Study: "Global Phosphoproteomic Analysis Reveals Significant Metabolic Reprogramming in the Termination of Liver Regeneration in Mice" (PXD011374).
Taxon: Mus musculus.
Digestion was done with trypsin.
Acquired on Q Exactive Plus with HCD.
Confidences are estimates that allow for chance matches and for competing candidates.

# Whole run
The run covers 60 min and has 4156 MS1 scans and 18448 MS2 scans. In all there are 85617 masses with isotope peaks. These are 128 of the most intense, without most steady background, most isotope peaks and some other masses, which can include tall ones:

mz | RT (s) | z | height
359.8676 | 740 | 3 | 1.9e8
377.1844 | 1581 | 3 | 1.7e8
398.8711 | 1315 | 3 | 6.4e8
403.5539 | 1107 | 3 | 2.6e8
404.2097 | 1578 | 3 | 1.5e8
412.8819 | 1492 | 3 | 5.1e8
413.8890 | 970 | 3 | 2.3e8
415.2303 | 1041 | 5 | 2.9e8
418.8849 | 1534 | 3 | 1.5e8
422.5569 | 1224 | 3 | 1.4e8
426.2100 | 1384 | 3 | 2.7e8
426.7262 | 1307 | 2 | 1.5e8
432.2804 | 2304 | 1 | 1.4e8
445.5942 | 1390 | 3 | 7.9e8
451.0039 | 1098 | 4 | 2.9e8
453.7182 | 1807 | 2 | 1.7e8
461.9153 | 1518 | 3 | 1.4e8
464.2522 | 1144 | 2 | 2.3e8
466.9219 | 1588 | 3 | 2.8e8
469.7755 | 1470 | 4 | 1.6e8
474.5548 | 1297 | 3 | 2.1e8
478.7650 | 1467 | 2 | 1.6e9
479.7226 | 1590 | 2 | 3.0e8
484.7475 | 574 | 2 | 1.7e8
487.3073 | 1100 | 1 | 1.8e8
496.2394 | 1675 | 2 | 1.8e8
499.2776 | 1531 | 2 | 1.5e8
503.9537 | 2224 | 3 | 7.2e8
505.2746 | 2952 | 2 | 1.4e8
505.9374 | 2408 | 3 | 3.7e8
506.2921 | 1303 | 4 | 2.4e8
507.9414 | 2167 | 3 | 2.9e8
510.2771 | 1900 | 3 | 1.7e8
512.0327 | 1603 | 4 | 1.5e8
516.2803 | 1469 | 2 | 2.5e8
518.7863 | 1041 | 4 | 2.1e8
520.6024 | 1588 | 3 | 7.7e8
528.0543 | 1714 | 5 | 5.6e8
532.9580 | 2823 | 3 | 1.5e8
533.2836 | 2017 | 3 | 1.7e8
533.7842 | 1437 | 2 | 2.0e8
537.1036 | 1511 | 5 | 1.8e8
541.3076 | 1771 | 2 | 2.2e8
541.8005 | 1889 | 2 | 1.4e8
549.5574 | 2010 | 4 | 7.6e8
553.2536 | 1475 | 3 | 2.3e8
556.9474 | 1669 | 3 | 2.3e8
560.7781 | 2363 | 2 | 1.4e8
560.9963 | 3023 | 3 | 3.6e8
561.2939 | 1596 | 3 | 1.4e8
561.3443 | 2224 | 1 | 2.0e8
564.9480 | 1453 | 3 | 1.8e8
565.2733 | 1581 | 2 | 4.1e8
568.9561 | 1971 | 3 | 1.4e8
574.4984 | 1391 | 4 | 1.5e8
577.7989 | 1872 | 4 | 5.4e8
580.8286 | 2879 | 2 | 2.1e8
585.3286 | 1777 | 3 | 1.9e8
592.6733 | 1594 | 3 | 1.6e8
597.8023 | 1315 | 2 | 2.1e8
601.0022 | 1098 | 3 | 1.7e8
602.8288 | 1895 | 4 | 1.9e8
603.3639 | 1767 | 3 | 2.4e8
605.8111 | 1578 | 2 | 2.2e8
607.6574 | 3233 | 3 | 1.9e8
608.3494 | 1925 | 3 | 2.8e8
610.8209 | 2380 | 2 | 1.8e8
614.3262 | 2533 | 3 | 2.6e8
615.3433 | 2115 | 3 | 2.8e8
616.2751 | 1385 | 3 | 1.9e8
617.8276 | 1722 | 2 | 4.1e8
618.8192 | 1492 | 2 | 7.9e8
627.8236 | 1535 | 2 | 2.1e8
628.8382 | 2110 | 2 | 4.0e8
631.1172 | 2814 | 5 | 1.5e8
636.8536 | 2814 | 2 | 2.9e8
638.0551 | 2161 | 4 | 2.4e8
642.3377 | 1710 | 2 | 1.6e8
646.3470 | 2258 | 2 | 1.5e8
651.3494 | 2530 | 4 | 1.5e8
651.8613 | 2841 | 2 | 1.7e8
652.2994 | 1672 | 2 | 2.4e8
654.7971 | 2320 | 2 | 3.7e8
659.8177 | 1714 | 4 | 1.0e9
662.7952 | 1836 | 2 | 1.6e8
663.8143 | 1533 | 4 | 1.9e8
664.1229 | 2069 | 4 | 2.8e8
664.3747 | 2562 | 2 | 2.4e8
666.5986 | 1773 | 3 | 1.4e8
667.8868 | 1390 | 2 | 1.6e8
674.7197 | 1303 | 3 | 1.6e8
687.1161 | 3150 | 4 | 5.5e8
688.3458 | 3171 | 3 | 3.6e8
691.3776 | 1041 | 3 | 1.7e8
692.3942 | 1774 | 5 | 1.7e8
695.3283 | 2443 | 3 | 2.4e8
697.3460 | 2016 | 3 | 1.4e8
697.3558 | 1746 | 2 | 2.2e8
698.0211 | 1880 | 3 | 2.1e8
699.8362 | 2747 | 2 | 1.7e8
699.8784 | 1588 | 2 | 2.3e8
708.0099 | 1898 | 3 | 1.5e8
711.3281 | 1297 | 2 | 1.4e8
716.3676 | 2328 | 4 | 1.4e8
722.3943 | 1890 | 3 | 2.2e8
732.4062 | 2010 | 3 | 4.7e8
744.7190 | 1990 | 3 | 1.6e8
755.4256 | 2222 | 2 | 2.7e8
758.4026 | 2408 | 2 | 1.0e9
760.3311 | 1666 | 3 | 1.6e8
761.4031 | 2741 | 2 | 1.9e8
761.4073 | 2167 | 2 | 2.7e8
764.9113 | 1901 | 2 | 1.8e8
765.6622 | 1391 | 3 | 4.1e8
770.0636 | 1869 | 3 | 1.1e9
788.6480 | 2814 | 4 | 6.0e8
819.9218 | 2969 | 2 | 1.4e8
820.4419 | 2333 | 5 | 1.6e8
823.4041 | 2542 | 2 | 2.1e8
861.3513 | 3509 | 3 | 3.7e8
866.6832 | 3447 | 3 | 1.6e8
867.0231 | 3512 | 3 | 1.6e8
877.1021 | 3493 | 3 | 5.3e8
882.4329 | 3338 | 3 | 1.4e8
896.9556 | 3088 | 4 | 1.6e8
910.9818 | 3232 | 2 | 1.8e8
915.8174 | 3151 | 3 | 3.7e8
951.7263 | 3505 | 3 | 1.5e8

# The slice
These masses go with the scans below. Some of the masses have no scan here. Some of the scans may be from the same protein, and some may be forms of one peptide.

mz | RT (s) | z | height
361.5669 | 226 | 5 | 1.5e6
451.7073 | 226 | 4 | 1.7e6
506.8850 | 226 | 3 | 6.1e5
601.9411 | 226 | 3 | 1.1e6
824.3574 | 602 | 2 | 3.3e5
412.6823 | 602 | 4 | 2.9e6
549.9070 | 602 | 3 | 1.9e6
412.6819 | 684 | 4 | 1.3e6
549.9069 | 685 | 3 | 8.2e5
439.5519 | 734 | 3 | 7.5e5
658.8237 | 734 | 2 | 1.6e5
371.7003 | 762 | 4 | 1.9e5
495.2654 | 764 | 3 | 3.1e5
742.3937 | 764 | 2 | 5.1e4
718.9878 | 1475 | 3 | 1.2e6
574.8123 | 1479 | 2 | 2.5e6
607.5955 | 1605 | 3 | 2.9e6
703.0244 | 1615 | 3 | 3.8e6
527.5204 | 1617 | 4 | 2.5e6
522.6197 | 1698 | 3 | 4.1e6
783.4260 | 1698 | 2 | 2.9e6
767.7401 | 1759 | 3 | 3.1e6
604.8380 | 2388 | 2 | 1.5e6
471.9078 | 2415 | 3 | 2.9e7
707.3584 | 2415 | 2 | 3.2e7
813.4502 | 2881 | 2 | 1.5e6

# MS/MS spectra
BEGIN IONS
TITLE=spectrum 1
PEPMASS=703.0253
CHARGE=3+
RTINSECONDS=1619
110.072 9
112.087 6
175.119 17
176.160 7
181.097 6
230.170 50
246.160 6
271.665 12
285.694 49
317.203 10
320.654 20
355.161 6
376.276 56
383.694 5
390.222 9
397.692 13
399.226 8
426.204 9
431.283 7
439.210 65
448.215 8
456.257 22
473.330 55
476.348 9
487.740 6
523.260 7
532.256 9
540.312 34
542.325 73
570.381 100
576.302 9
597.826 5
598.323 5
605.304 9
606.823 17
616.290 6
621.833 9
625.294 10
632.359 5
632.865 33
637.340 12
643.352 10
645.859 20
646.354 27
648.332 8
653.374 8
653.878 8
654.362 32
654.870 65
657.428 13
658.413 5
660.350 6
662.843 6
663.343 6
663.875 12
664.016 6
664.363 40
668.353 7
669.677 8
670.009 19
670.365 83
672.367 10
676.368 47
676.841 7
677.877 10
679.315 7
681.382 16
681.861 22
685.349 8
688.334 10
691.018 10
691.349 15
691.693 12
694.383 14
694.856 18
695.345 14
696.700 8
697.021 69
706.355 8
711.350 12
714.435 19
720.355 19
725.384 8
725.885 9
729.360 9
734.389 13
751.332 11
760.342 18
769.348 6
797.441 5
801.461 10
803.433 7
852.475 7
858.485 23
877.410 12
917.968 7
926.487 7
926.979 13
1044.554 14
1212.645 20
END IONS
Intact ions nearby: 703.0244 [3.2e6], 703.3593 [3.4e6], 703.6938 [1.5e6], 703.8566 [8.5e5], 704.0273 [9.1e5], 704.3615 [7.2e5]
Call: (+229.16)-SRS(+79.97)PGTPAGEGSGSPPK(+229.16) [0.98]
From: Alpha-adducin (Add1, Q9QYC0)
Fragment assignments:
  376.276 y1
  473.330 y2
  570.381 y3
  285.694 y3^2
  714.435 y5
  801.461 y6
  858.485 y7
  1044.554 y9
  1212.645 y11
  606.823 y11^2
  734.389 y14^2
  317.203 b1
  320.654 b3^2
  397.692 b5^2
  448.215 b6^2
  532.256 b8^2
  625.294 b10^2
  769.348 b14^2
  597.826 y11-18^2
  725.384 y14-18^2
  542.325 b3-98
  271.665 b3-98^2
  797.441 b6-98
  877.410 b6-18
  399.226 b6-98^2
  439.210 b6-18^2
  487.740 b7-18^2
  523.260 b8-18^2
  576.302 b10-98^2
  616.290 b10-18^2
  648.332 b12-98^2
  676.841 b13-98^2
  720.355 b14-98^2
  760.342 b14-18^2
  670.365 parent-98^3
  697.021 parent-18^3
  355.161 int(PAGE)
  112.087 imm. R-17
  230.170 cleaved tag
  598.323 y11-18^2 iso1
  725.885 y14-18^2 iso1

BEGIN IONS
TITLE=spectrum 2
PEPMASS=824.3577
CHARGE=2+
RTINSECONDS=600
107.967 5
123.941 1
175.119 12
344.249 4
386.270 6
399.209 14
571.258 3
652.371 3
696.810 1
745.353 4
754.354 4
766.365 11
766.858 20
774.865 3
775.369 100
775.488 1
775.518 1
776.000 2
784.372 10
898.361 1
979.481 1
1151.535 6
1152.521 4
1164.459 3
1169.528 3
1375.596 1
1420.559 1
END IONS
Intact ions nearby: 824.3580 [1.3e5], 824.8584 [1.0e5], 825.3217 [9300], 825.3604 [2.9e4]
Call: (+229.16)-RHES(+79.97)EEGDSHR [0.99]
From: Pre-mRNA 3'-end-processing factor FIP1 (Fip1l1, Q9D824)
Fragment assignments:
  175.119 y1
  399.209 y3
  571.258 y5
  386.270 b1
  652.371 b3
  898.361 y8-98
  1164.459 y10-98
  979.481 b6-98
  1151.535 b8-98
  775.369 parent-98^2

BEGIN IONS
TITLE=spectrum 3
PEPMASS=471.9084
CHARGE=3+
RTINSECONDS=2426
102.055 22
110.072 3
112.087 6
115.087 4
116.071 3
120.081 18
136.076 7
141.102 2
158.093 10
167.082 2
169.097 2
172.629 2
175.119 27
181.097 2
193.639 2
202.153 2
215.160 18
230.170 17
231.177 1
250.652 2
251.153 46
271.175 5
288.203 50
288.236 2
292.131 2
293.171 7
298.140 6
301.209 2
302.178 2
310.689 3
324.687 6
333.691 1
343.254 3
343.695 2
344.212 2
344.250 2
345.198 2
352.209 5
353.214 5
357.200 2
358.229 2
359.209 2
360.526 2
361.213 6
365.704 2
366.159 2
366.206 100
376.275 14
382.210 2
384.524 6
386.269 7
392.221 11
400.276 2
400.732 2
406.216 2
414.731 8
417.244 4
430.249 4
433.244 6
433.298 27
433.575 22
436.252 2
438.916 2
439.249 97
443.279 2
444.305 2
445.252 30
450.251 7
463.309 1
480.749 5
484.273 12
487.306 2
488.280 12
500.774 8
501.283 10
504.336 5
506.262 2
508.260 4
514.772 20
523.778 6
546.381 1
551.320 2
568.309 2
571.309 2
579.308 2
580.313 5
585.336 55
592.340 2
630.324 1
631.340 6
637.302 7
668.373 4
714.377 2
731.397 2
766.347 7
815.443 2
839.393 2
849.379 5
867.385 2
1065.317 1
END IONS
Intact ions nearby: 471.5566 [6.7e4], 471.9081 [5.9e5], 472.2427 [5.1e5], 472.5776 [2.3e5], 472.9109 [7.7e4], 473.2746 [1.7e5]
Call: (+229.16)-RDFT(+79.97)PAELR [0.99]
From: Membrane-associated progesterone receptor component 1 (Pgrmc1, O55022)
Fragment assignments:
  175.119 y1
  288.203 y2
  417.244 y3
  488.280 y4
  585.336 y5
  293.171 y5^2
  766.347 y6
  386.269 b1
  193.639 b1^2
  251.153 b2^2
  324.687 b3^2
  158.093 y1-17
  271.175 y2-17
  568.309 y5-17
  668.373 y6-98
  815.443 y7-98
  484.273 b2-17
  631.340 b3-17
  731.397 b4-98
  366.206 b4-98^2
  414.731 b5-98^2
  450.251 b6-98^2
  514.772 b7-98^2
  571.309 b8-98^2
  439.249 parent-98^3
  141.102 int(PA-28)
  169.097 int(PA)
  298.140 int(PAE)
  102.055 imm. E
  112.087 imm. R-17
  120.081 imm. F
  230.170 cleaved tag

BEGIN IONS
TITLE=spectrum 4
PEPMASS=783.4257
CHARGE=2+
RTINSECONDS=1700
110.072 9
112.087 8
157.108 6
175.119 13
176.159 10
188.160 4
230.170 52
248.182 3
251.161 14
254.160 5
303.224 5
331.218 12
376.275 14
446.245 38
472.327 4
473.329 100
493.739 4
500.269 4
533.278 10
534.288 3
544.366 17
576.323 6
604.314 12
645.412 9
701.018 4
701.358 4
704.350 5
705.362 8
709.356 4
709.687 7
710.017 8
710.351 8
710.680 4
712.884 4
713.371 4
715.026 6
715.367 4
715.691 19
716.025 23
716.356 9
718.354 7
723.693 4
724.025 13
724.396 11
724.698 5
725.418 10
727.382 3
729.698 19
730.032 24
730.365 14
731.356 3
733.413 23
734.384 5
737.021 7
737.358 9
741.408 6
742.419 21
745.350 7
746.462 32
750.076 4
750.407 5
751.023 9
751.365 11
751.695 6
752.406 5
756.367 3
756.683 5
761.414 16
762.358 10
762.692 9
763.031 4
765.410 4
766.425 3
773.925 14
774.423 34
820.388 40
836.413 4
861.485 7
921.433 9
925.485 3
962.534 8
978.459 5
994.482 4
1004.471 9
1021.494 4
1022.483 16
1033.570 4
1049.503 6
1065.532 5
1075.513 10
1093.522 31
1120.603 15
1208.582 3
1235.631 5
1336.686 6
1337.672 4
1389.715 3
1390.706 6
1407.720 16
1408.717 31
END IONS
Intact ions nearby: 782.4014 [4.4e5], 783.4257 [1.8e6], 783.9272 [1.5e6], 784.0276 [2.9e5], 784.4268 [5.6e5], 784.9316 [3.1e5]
Call: (+229.16)-TDSATDTTAPK(+229.16) [0.99]
From: Fatty acid synthase (Fasn, P19096)
Fragment assignments:
  376.275 y1
  473.329 y2
  544.366 y3
  645.412 y4
  746.462 y5
  861.485 y6
  962.534 y7
  1033.570 y8
  1120.603 y9
  1235.631 y10
  331.218 b1
  446.245 b2
  533.278 b3
  604.314 b4
  705.362 b5
  820.388 b6
  921.433 b7
  1022.483 b8
  1093.522 b9
  1004.471 b8-18
  1075.513 b9-18
  303.224 a1
  576.323 a4
  994.482 a8
  1065.532 a9
  774.423 parent-18^2
  230.170 cleaved tag

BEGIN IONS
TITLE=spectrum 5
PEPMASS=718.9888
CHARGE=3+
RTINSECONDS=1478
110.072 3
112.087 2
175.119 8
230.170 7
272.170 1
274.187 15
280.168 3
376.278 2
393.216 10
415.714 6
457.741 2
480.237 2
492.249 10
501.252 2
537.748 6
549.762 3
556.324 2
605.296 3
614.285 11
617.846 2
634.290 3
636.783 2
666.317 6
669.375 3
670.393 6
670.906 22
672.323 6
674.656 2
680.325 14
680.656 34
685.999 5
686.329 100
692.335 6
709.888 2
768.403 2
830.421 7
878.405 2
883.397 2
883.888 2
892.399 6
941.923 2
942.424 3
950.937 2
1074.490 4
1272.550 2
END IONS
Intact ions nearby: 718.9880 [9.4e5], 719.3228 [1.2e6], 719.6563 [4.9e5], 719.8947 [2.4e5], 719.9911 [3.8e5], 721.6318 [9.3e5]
Call: (+229.16)-EREADEDS(+79.97)EPEREVR [0.99]
From: Ubiquitin carboxyl-terminal hydrolase 39 (Usp39, Q3TIX9)
Fragment assignments:
  175.119 y1
  274.187 y2
  280.168 y4^2
  393.216 y6^2
  457.741 y7^2
  830.421 b5
  415.714 b5^2
  480.237 b6^2
  1074.490 b7
  537.748 b7^2
  768.403 y6-17
  492.249 y8-98^2
  549.762 y9-98^2
  614.285 y10-98^2
  1272.550 b9-98
  636.783 b9-98^2
  892.399 b13-98^2
  686.329 parent-98^3
  112.087 imm. R-17
  230.170 cleaved tag

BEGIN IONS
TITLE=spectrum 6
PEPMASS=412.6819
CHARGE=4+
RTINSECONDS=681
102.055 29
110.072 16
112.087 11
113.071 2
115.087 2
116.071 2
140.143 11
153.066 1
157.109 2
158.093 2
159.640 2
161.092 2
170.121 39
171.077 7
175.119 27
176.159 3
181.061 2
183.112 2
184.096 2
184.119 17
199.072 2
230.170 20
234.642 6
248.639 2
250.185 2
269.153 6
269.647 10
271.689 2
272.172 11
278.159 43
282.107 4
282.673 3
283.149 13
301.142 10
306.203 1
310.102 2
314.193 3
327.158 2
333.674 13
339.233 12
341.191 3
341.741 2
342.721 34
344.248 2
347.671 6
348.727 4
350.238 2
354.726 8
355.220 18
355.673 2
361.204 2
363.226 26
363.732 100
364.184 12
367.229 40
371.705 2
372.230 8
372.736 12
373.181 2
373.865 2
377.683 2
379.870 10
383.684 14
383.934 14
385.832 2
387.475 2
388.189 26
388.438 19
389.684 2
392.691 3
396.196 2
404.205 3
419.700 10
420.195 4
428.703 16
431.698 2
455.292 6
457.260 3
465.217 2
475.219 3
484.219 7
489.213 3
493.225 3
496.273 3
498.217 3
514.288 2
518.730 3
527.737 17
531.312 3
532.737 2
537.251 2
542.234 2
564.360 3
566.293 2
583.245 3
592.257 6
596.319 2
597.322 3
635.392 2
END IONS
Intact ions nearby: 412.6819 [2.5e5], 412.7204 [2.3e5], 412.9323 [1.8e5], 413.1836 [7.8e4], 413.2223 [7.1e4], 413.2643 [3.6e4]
Call: (+229.16)-HES(+79.97)EEGDSHRR [0.98]
From: Pre-mRNA 3'-end-processing factor FIP1 (Fip1l1, Q9D824)
Fragment assignments:
  175.119 y1
  234.642 y3^2
  278.159 y4^2
  364.184 y6^2
  428.703 y7^2
  493.225 y8^2
  367.229 b1
  184.119 b1^2
  496.273 b2
  248.639 b2^2
  157.109 y1-18
  158.093 y1-17
  314.193 y2-17
  269.153 y4-18^2
  269.647 y4-17^2
  327.158 y5-17^2
  355.673 y6-17^2
  419.700 y7-18^2
  420.195 y7-17^2
  484.219 y8-18^2
  527.737 y9-98^2
  592.257 y10-98^2
  283.149 b3-98^2
  347.671 b4-98^2
  498.217 b7-98^2
  339.233 a1
  388.189 parent-98^4
  102.055 imm. E
  110.072 imm. H
  112.087 imm. R-17
  230.170 cleaved tag
  388.438 parent-98^4 iso1

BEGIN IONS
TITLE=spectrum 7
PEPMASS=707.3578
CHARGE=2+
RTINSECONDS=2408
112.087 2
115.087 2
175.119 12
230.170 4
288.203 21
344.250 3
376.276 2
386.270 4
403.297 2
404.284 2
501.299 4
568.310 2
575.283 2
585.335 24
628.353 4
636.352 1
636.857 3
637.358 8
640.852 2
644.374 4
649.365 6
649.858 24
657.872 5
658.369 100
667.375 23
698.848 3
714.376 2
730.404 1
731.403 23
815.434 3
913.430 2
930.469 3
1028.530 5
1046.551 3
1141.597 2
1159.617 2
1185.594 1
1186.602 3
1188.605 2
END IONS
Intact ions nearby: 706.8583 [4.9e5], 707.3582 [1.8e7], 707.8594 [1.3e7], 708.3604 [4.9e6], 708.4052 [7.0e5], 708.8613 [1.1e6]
The same neutral mass as scan 3, at another charge and at about the same time. Recurring here: scan 3's b1, y1, y2 and y5.
Call: (+229.16)-RDFT(+79.97)PAELR [0.99]
From: Membrane-associated progesterone receptor component 1 (Pgrmc1, O55022)
Fragment assignments:
  175.119 y1
  288.203 y2
  585.335 y5
  386.270 b1
  501.299 b2
  568.310 y5-17
  815.434 y7-98
  930.469 y8-98
  731.403 b4-98
  1028.530 b7-98
  658.369 parent-98^2
  698.848 parent-17^2
  112.087 imm. R-17
  230.170 cleaved tag

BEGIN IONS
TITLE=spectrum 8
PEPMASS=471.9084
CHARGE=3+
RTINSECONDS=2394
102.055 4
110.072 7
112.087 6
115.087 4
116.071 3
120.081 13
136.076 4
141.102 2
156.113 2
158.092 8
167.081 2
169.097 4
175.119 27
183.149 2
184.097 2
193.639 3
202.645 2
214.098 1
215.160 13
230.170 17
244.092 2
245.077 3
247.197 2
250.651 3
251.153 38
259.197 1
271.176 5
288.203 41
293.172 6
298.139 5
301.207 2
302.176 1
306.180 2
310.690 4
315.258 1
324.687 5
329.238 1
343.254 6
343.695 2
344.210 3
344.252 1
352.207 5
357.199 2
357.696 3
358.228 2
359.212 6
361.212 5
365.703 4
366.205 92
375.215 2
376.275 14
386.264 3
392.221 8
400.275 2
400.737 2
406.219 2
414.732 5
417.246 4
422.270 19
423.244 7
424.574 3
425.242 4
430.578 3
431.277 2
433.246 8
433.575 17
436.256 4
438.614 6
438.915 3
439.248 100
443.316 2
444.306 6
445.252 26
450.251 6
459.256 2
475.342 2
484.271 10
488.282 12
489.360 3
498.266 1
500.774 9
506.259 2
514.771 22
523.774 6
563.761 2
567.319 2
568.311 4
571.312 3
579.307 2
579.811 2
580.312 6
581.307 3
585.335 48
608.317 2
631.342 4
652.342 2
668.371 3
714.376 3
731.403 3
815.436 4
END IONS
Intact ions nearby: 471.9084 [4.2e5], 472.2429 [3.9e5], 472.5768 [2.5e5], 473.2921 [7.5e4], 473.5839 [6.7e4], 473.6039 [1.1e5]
The same precursor as scan 3. The peaks in common include scan 3's b2^2, b3^2, y1, y2, y3, y4, y5 and y5^2.
Call: (+229.16)-RDFT(+79.97)PAELR [0.99]
From: Membrane-associated progesterone receptor component 1 (Pgrmc1, O55022)
Fragment assignments:
  175.119 y1
  288.203 y2
  417.246 y3
  488.282 y4
  585.335 y5
  293.172 y5^2
  193.639 b1^2
  251.153 b2^2
  324.687 b3^2
  563.761 b7^2
  158.092 y1-17
  271.176 y2-17
  567.319 y5-18
  568.311 y5-17
  668.371 y6-98
  815.436 y7-98
  484.271 b2-17
  631.342 b3-17
  731.403 b4-98
  366.205 b4-98^2
  414.732 b5-98^2
  450.251 b6-98^2
  514.771 b7-98^2
  571.312 b8-98^2
  439.248 parent-98^3
  141.102 int(PA-28)
  169.097 int(PA)
  298.139 int(PAE)
  102.055 imm. E
  112.087 imm. R-17
  120.081 imm. F
  230.170 cleaved tag

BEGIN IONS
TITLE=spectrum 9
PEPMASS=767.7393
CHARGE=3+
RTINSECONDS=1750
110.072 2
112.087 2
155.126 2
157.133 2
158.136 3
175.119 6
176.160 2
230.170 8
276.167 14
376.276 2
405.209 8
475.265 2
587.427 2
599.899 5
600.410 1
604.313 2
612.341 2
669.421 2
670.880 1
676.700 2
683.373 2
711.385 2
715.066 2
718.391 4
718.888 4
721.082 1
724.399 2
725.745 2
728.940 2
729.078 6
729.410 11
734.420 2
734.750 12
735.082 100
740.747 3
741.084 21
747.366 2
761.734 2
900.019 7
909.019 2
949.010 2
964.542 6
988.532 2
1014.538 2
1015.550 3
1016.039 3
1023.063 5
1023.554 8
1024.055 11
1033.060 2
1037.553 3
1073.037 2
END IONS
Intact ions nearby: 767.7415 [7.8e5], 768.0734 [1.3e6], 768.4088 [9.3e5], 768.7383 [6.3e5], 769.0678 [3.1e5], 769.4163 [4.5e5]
Call: (+229.16)-K(+229.16)QK(+229.16)GS(+79.97)EENLDETR [0.99]
From: Alpha-adducin (Add1, Q9QYC0)
Fragment assignments:
  175.119 y1
  276.167 y2
  405.209 y3
  747.366 y6
  587.427 b1
  949.010 b10^2
  599.899 b5-98^2
  728.940 b7-98^2
  900.019 b10-98^2
  964.542 b11-98^2
  735.082 parent-98^3
  761.734 parent-18^3
  112.087 imm. R-17
  230.170 cleaved tag

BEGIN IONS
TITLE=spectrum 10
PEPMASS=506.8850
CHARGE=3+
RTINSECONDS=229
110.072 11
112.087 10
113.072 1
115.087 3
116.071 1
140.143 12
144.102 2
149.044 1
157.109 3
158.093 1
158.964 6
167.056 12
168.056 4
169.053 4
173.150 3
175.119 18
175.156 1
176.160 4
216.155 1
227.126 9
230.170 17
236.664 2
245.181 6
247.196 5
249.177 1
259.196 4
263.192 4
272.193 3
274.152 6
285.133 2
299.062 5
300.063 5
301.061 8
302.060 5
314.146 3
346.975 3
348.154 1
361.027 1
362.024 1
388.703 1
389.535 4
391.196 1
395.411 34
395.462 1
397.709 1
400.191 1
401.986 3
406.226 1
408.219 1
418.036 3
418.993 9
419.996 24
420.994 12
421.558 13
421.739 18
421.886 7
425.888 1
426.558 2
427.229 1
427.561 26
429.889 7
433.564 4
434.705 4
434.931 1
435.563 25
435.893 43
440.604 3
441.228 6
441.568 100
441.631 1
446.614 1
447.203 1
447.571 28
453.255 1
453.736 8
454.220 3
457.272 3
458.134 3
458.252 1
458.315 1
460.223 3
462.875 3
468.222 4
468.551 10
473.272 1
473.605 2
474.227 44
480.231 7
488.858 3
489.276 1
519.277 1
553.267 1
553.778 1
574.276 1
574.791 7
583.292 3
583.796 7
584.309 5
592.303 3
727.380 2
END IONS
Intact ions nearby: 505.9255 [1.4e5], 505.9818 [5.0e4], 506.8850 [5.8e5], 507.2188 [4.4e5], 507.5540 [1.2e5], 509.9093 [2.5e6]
Call: (+229.16)-S(+79.97)RS(+79.97)HDRSER [0.85]; (+229.16)-S(+79.97)RSHDRS(+79.97)ER [0.05]
From: Luc7-like protein 3 (Luc7l3, Q5SUF2)
Fragment assignments for the leading candidate:
  175.119 y1
  391.196 y3
  274.152 y4^2
  400.191 y6^2
  553.267 b2
  157.109 y1-18
  158.093 y1-17
  434.705 y7-98^2
  474.227 parent-98^3
  110.072 imm. H
  112.087 imm. R-17
  230.170 cleaved tag

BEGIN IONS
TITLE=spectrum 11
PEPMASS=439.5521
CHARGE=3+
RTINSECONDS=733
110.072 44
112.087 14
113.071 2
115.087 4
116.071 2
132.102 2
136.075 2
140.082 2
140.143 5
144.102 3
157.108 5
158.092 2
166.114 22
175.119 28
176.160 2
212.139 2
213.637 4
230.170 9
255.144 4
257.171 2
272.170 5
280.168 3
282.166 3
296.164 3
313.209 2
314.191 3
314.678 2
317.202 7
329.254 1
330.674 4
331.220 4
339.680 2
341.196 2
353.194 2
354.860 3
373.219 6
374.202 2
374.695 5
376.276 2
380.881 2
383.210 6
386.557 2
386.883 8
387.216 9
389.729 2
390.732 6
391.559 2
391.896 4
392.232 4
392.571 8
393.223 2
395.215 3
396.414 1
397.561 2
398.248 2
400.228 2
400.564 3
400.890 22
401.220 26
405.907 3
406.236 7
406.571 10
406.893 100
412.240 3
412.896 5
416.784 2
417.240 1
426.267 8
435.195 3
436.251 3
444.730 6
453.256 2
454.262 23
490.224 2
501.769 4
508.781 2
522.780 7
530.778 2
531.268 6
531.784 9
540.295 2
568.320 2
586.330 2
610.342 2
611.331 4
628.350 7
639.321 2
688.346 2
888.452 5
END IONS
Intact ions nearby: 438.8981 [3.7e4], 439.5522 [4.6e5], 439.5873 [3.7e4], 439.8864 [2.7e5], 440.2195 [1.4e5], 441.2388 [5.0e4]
Call: (+229.16)-SHHS(+79.97)LDRR [0.99]
From: Fatty acid synthase (Fasn, P19096)
Fragment assignments:
  175.119 y1
  331.220 y2
  166.114 y2^2
  280.168 y4^2
  317.202 b1
  454.262 b2
  296.164 b3^2
  157.108 y1-18
  158.092 y1-17
  313.209 y2-18
  314.191 y2-17
  628.350 y5-98
  314.678 y5-98^2
  383.210 y6-98^2
  436.251 b2-18
  330.674 b4-98^2
  387.216 b5-98^2
  888.452 b6-98
  444.730 b6-98^2
  522.780 b7-98^2
  426.267 a2
  406.893 parent-98^3
  110.072 imm. H
  112.087 imm. R-17
  230.170 cleaved tag

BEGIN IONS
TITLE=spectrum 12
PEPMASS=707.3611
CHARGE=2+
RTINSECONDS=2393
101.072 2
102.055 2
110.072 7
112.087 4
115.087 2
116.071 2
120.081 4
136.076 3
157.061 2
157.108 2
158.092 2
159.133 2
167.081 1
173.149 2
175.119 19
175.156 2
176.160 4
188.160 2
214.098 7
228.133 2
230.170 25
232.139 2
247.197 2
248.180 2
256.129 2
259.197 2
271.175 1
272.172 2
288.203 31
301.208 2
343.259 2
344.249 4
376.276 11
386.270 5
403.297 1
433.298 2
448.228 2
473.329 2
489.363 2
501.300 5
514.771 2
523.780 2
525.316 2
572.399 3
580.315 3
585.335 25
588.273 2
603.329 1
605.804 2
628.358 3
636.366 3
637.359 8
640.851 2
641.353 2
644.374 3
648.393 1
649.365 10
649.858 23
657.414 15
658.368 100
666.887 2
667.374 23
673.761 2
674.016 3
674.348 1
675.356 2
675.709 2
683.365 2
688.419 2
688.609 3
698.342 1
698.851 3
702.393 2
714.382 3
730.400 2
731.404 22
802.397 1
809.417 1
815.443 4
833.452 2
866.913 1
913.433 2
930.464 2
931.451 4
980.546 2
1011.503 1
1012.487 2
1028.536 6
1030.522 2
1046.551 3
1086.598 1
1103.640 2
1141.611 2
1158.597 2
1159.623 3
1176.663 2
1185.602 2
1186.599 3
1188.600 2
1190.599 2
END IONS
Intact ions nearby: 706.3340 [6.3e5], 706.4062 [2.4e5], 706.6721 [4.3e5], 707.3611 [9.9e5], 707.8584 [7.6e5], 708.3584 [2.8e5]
Same neutral mass as scan 3, in a different charge state. Shared peaks include scan 3's b1, y1, y2 and y5.
Call: (+229.16)-RDFT(+79.97)PAELR [0.95]
From: Membrane-associated progesterone receptor component 1 (Pgrmc1, O55022)
Fragment assignments:
  175.119 y1
  288.203 y2
  585.335 y5
  386.270 b1
  501.300 b2
  157.108 y1-18
  158.092 y1-17
  271.175 y2-17
  815.443 y7-98
  930.464 y8-98
  731.404 b4-98
  1028.536 b7-98
  514.771 b7-98^2
  1141.611 b8-98
  658.368 parent-98^2
  698.851 parent-17^2
  102.055 imm. E
  112.087 imm. R-17
  120.081 imm. F
  230.170 cleaved tag

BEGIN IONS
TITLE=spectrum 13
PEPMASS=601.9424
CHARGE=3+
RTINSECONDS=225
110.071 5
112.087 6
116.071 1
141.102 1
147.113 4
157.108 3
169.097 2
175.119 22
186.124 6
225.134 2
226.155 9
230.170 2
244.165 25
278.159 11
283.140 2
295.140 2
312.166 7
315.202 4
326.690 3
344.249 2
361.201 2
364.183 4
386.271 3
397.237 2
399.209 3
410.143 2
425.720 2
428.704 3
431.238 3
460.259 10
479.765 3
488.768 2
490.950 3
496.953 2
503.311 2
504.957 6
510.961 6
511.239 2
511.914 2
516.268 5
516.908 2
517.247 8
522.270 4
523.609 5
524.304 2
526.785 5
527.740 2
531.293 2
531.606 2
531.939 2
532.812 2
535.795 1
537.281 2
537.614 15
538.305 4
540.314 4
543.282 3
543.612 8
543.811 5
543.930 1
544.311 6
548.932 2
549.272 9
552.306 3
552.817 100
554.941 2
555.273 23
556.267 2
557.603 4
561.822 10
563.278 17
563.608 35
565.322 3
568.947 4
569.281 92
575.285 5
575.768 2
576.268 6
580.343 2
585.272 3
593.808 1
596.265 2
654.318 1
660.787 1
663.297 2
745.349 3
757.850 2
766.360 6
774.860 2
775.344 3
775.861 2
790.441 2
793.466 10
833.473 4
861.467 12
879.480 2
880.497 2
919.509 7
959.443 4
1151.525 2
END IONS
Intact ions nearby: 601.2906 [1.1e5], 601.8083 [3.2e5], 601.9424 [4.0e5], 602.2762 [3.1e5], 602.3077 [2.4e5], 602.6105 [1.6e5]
Relative to scan 6, this peptide measures about 156.11 Da heavier. Shared peaks include scan 6's y1, y4^2, y6^2 and y7^2. Shifted by that mass, divided by the ion's charge: scan 6's b2^2 to 326.690 (b3^2 here).
Call: (+229.16)-RHES(+79.97)EEGDSHRR [0.99]
From: Pre-mRNA 3'-end-processing factor FIP1 (Fip1l1, Q9D824)
Fragment assignments:
  175.119 y1
  278.159 y4^2
  364.183 y6^2
  428.704 y7^2
  386.271 b1
  326.690 b3^2
  157.108 y1-18
  527.740 y9-98^2
  660.787 y11-98^2
  361.201 b4-98^2
  425.720 b5-98^2
  1151.525 b8-98
  576.268 b8-98^2
  766.360 b11-98^2
  569.281 parent-98^3
  596.265 parent-17^3
  110.071 imm. H
  112.087 imm. R-17
  230.170 cleaved tag

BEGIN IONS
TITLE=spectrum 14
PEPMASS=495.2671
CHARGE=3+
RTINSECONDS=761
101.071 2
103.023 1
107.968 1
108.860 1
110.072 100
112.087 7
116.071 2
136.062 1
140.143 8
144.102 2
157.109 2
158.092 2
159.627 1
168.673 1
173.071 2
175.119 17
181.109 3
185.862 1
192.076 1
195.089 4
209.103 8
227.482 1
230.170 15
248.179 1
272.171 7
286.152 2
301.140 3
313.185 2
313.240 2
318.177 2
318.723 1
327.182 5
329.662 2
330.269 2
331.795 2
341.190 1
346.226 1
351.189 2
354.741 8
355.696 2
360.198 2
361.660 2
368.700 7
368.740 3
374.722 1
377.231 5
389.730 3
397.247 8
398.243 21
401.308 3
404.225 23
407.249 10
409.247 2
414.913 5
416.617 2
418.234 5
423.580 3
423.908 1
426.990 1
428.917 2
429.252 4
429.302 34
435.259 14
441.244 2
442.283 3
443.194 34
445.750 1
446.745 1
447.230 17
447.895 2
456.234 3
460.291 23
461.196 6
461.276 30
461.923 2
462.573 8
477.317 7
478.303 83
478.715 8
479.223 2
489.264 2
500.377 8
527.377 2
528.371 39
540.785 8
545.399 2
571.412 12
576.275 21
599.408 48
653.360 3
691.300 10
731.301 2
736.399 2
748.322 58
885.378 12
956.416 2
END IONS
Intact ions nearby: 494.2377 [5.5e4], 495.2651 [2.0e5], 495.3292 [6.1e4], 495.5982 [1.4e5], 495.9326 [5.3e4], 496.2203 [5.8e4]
Call: K(+229.16)AVAHGDGDTQR [0.95]
From: Fatty acid synthase (Fasn, P19096)
Fragment assignments:
  175.119 y1
  404.225 y3
  576.275 y5
  691.300 y6
  748.322 y7
  885.378 y8
  443.194 y8^2
  956.416 y9
  478.715 y9^2
  429.302 b2
  528.371 b3
  599.408 b4
  368.740 b5^2
  397.247 b6^2
  540.785 b9^2
  157.109 y1-18
  158.092 y1-17
  286.152 y2-17
  731.301 y7-17
  330.269 a1
  401.308 a2
  500.377 a3
  571.412 a4
  489.264 parent-18^3
  181.109 int(AH-28)
  195.089 int(HG)
  209.103 int(AH)
  101.071 imm. Q
  110.072 imm. H
  112.087 imm. R-17
  230.170 cleaved tag

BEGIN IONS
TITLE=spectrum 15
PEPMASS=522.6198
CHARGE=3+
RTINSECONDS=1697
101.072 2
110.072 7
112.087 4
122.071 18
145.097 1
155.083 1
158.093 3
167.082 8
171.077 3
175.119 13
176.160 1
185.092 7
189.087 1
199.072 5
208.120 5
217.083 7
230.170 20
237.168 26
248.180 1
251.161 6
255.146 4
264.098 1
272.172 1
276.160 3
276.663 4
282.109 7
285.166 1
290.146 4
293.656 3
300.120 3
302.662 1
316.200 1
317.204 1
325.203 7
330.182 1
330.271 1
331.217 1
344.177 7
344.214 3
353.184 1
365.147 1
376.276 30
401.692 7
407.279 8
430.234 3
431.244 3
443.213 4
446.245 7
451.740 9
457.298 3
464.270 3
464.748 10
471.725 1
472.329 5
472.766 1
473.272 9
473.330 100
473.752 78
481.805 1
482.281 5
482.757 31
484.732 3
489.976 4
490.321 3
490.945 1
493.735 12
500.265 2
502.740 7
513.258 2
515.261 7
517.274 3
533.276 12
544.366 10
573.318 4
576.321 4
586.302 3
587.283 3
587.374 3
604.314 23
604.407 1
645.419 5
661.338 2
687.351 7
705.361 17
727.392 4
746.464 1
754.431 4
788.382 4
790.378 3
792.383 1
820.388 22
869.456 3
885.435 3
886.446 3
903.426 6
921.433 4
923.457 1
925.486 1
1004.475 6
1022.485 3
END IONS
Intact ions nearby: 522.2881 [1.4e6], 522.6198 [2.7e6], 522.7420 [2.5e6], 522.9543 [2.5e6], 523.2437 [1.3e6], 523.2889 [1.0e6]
Same neutral mass as scan 4, in a different charge state and at about the same time. Recurring here: scan 4's b6, b7, b8, y1, y2, y3, y4 and y5.
Call: (+229.16)-TDSATDTTAPK(+229.16) [0.99]
From: Fatty acid synthase (Fasn, P19096)
Fragment assignments:
  376.276 y1
  473.330 y2
  237.168 y2^2
  544.366 y3
  645.419 y4
  746.464 y5
  431.244 y6^2
  331.217 b1
  446.245 b2
  533.276 b3
  604.314 b4
  705.361 b5
  820.388 b6
  921.433 b7
  1022.485 b8
  472.766 y7-18^2
  515.261 b3-18
  586.302 b4-18
  687.351 b5-18
  903.426 b7-18
  1004.475 b8-18
  576.321 a4
  189.087 int(TD-28)
  199.072 int(TD-18)
  217.083 int(TD)
  230.170 cleaved tag

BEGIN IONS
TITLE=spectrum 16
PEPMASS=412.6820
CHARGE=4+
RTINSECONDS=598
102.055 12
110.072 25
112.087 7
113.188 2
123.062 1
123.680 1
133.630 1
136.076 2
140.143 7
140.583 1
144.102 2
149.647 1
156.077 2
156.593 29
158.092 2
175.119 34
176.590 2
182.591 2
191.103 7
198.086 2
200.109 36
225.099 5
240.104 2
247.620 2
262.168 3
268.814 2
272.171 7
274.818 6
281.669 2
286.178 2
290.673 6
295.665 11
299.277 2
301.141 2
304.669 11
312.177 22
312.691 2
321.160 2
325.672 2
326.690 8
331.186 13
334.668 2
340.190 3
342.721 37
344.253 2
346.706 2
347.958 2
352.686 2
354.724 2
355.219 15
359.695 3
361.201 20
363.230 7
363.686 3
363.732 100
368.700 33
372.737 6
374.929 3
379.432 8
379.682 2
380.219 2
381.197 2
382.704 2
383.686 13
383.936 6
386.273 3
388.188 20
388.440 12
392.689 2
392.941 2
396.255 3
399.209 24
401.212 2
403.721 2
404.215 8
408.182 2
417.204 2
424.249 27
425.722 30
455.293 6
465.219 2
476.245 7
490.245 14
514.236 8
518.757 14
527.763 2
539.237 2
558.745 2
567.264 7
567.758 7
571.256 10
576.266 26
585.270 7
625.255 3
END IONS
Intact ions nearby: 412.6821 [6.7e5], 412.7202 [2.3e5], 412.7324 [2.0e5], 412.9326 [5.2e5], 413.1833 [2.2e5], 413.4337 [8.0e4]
Same neutral mass as scan 2, in a different charge state and at about the same time. Recurring here: that scan's b1, y1, y3 and y5.
Call: (+229.16)-RHES(+79.97)EEGDSHR [0.99]
From: Pre-mRNA 3'-end-processing factor FIP1 (Fip1l1, Q9D824)
Fragment assignments:
  175.119 y1
  312.177 y2
  156.593 y2^2
  399.209 y3
  200.109 y3^2
  514.236 y4
  571.256 y5
  386.273 b1
  262.168 b2^2
  326.690 b3^2
  539.237 b6^2
  625.255 b8^2
  158.092 y1-17
  381.197 y3-18
  191.103 y3-18^2
  361.201 b4-98^2
  425.722 b5-98^2
  490.245 b6-98^2
  518.757 b7-98^2
  576.266 b8-98^2
  388.188 parent-98^4
  408.182 parent-18^4
  225.099 int(SH)
  102.055 imm. E
  110.072 imm. H
  112.087 imm. R-17
  388.440 parent-98^4 iso1

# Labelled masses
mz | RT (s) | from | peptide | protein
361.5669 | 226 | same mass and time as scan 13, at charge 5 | (+229.16)-RHES(+79.97)EEGDSHRR | Fip1l1
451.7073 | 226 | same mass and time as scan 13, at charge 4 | (+229.16)-RHES(+79.97)EEGDSHRR | Fip1l1
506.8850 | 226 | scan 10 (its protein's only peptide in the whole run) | (+229.16)-S(+79.97)RS(+79.97)HDRSER (site uncertain) | Luc7l3 (rests on one peptide)
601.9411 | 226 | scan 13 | (+229.16)-RHES(+79.97)EEGDSHRR | Fip1l1
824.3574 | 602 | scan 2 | (+229.16)-RHES(+79.97)EEGDSHR | Fip1l1
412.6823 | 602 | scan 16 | (+229.16)-RHES(+79.97)EEGDSHR | Fip1l1
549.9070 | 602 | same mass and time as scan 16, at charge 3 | (+229.16)-RHES(+79.97)EEGDSHR | Fip1l1
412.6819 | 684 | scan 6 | (+229.16)-HES(+79.97)EEGDSHRR | Fip1l1
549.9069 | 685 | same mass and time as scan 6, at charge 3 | (+229.16)-HES(+79.97)EEGDSHRR | Fip1l1
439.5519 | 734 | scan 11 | (+229.16)-SHHS(+79.97)LDRR | Fasn
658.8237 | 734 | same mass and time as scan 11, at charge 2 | (+229.16)-SHHS(+79.97)LDRR | Fasn
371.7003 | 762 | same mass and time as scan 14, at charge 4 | K(+229.16)AVAHGDGDTQR | Fasn
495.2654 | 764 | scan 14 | K(+229.16)AVAHGDGDTQR | Fasn
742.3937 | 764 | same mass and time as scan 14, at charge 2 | K(+229.16)AVAHGDGDTQR | Fasn
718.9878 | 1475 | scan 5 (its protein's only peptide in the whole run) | (+229.16)-EREADEDS(+79.97)EPEREVR | Usp39 (rests on one peptide)
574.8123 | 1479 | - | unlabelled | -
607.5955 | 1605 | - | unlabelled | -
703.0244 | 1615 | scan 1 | (+229.16)-SRS(+79.97)PGTPAGEGSGSPPK(+229.16) | Add1
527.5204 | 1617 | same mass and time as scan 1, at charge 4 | (+229.16)-SRS(+79.97)PGTPAGEGSGSPPK(+229.16) | Add1
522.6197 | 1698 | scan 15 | (+229.16)-TDSATDTTAPK(+229.16) | Fasn
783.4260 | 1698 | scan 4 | (+229.16)-TDSATDTTAPK(+229.16) | Fasn
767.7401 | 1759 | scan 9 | (+229.16)-K(+229.16)QK(+229.16)GS(+79.97)EENLDETR | Add1
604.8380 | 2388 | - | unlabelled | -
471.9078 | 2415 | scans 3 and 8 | (+229.16)-RDFT(+79.97)PAELR | Pgrmc1
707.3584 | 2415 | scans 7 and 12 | (+229.16)-RDFT(+79.97)PAELR | Pgrmc1
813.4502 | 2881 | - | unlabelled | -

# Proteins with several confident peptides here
- Scans 1 and 9: 2 peptides of Alpha-adducin (Add1, Q9QYC0). These scans cover residues 353-369 and 582-594 of its 735 residues.
- Scans 2, 6, 13 and 16: 3 peptides of Pre-mRNA 3'-end-processing factor FIP1 (Fip1l1, Q9D824). These scans cover residues 538-549 of its 581 residues.
- Scans 4, 11, 14 and 15: 3 peptides of Fatty acid synthase (Fasn, P19096). These scans cover residues 2108-2119, 2188-2198 and 2400-2407 of its 2504 residues.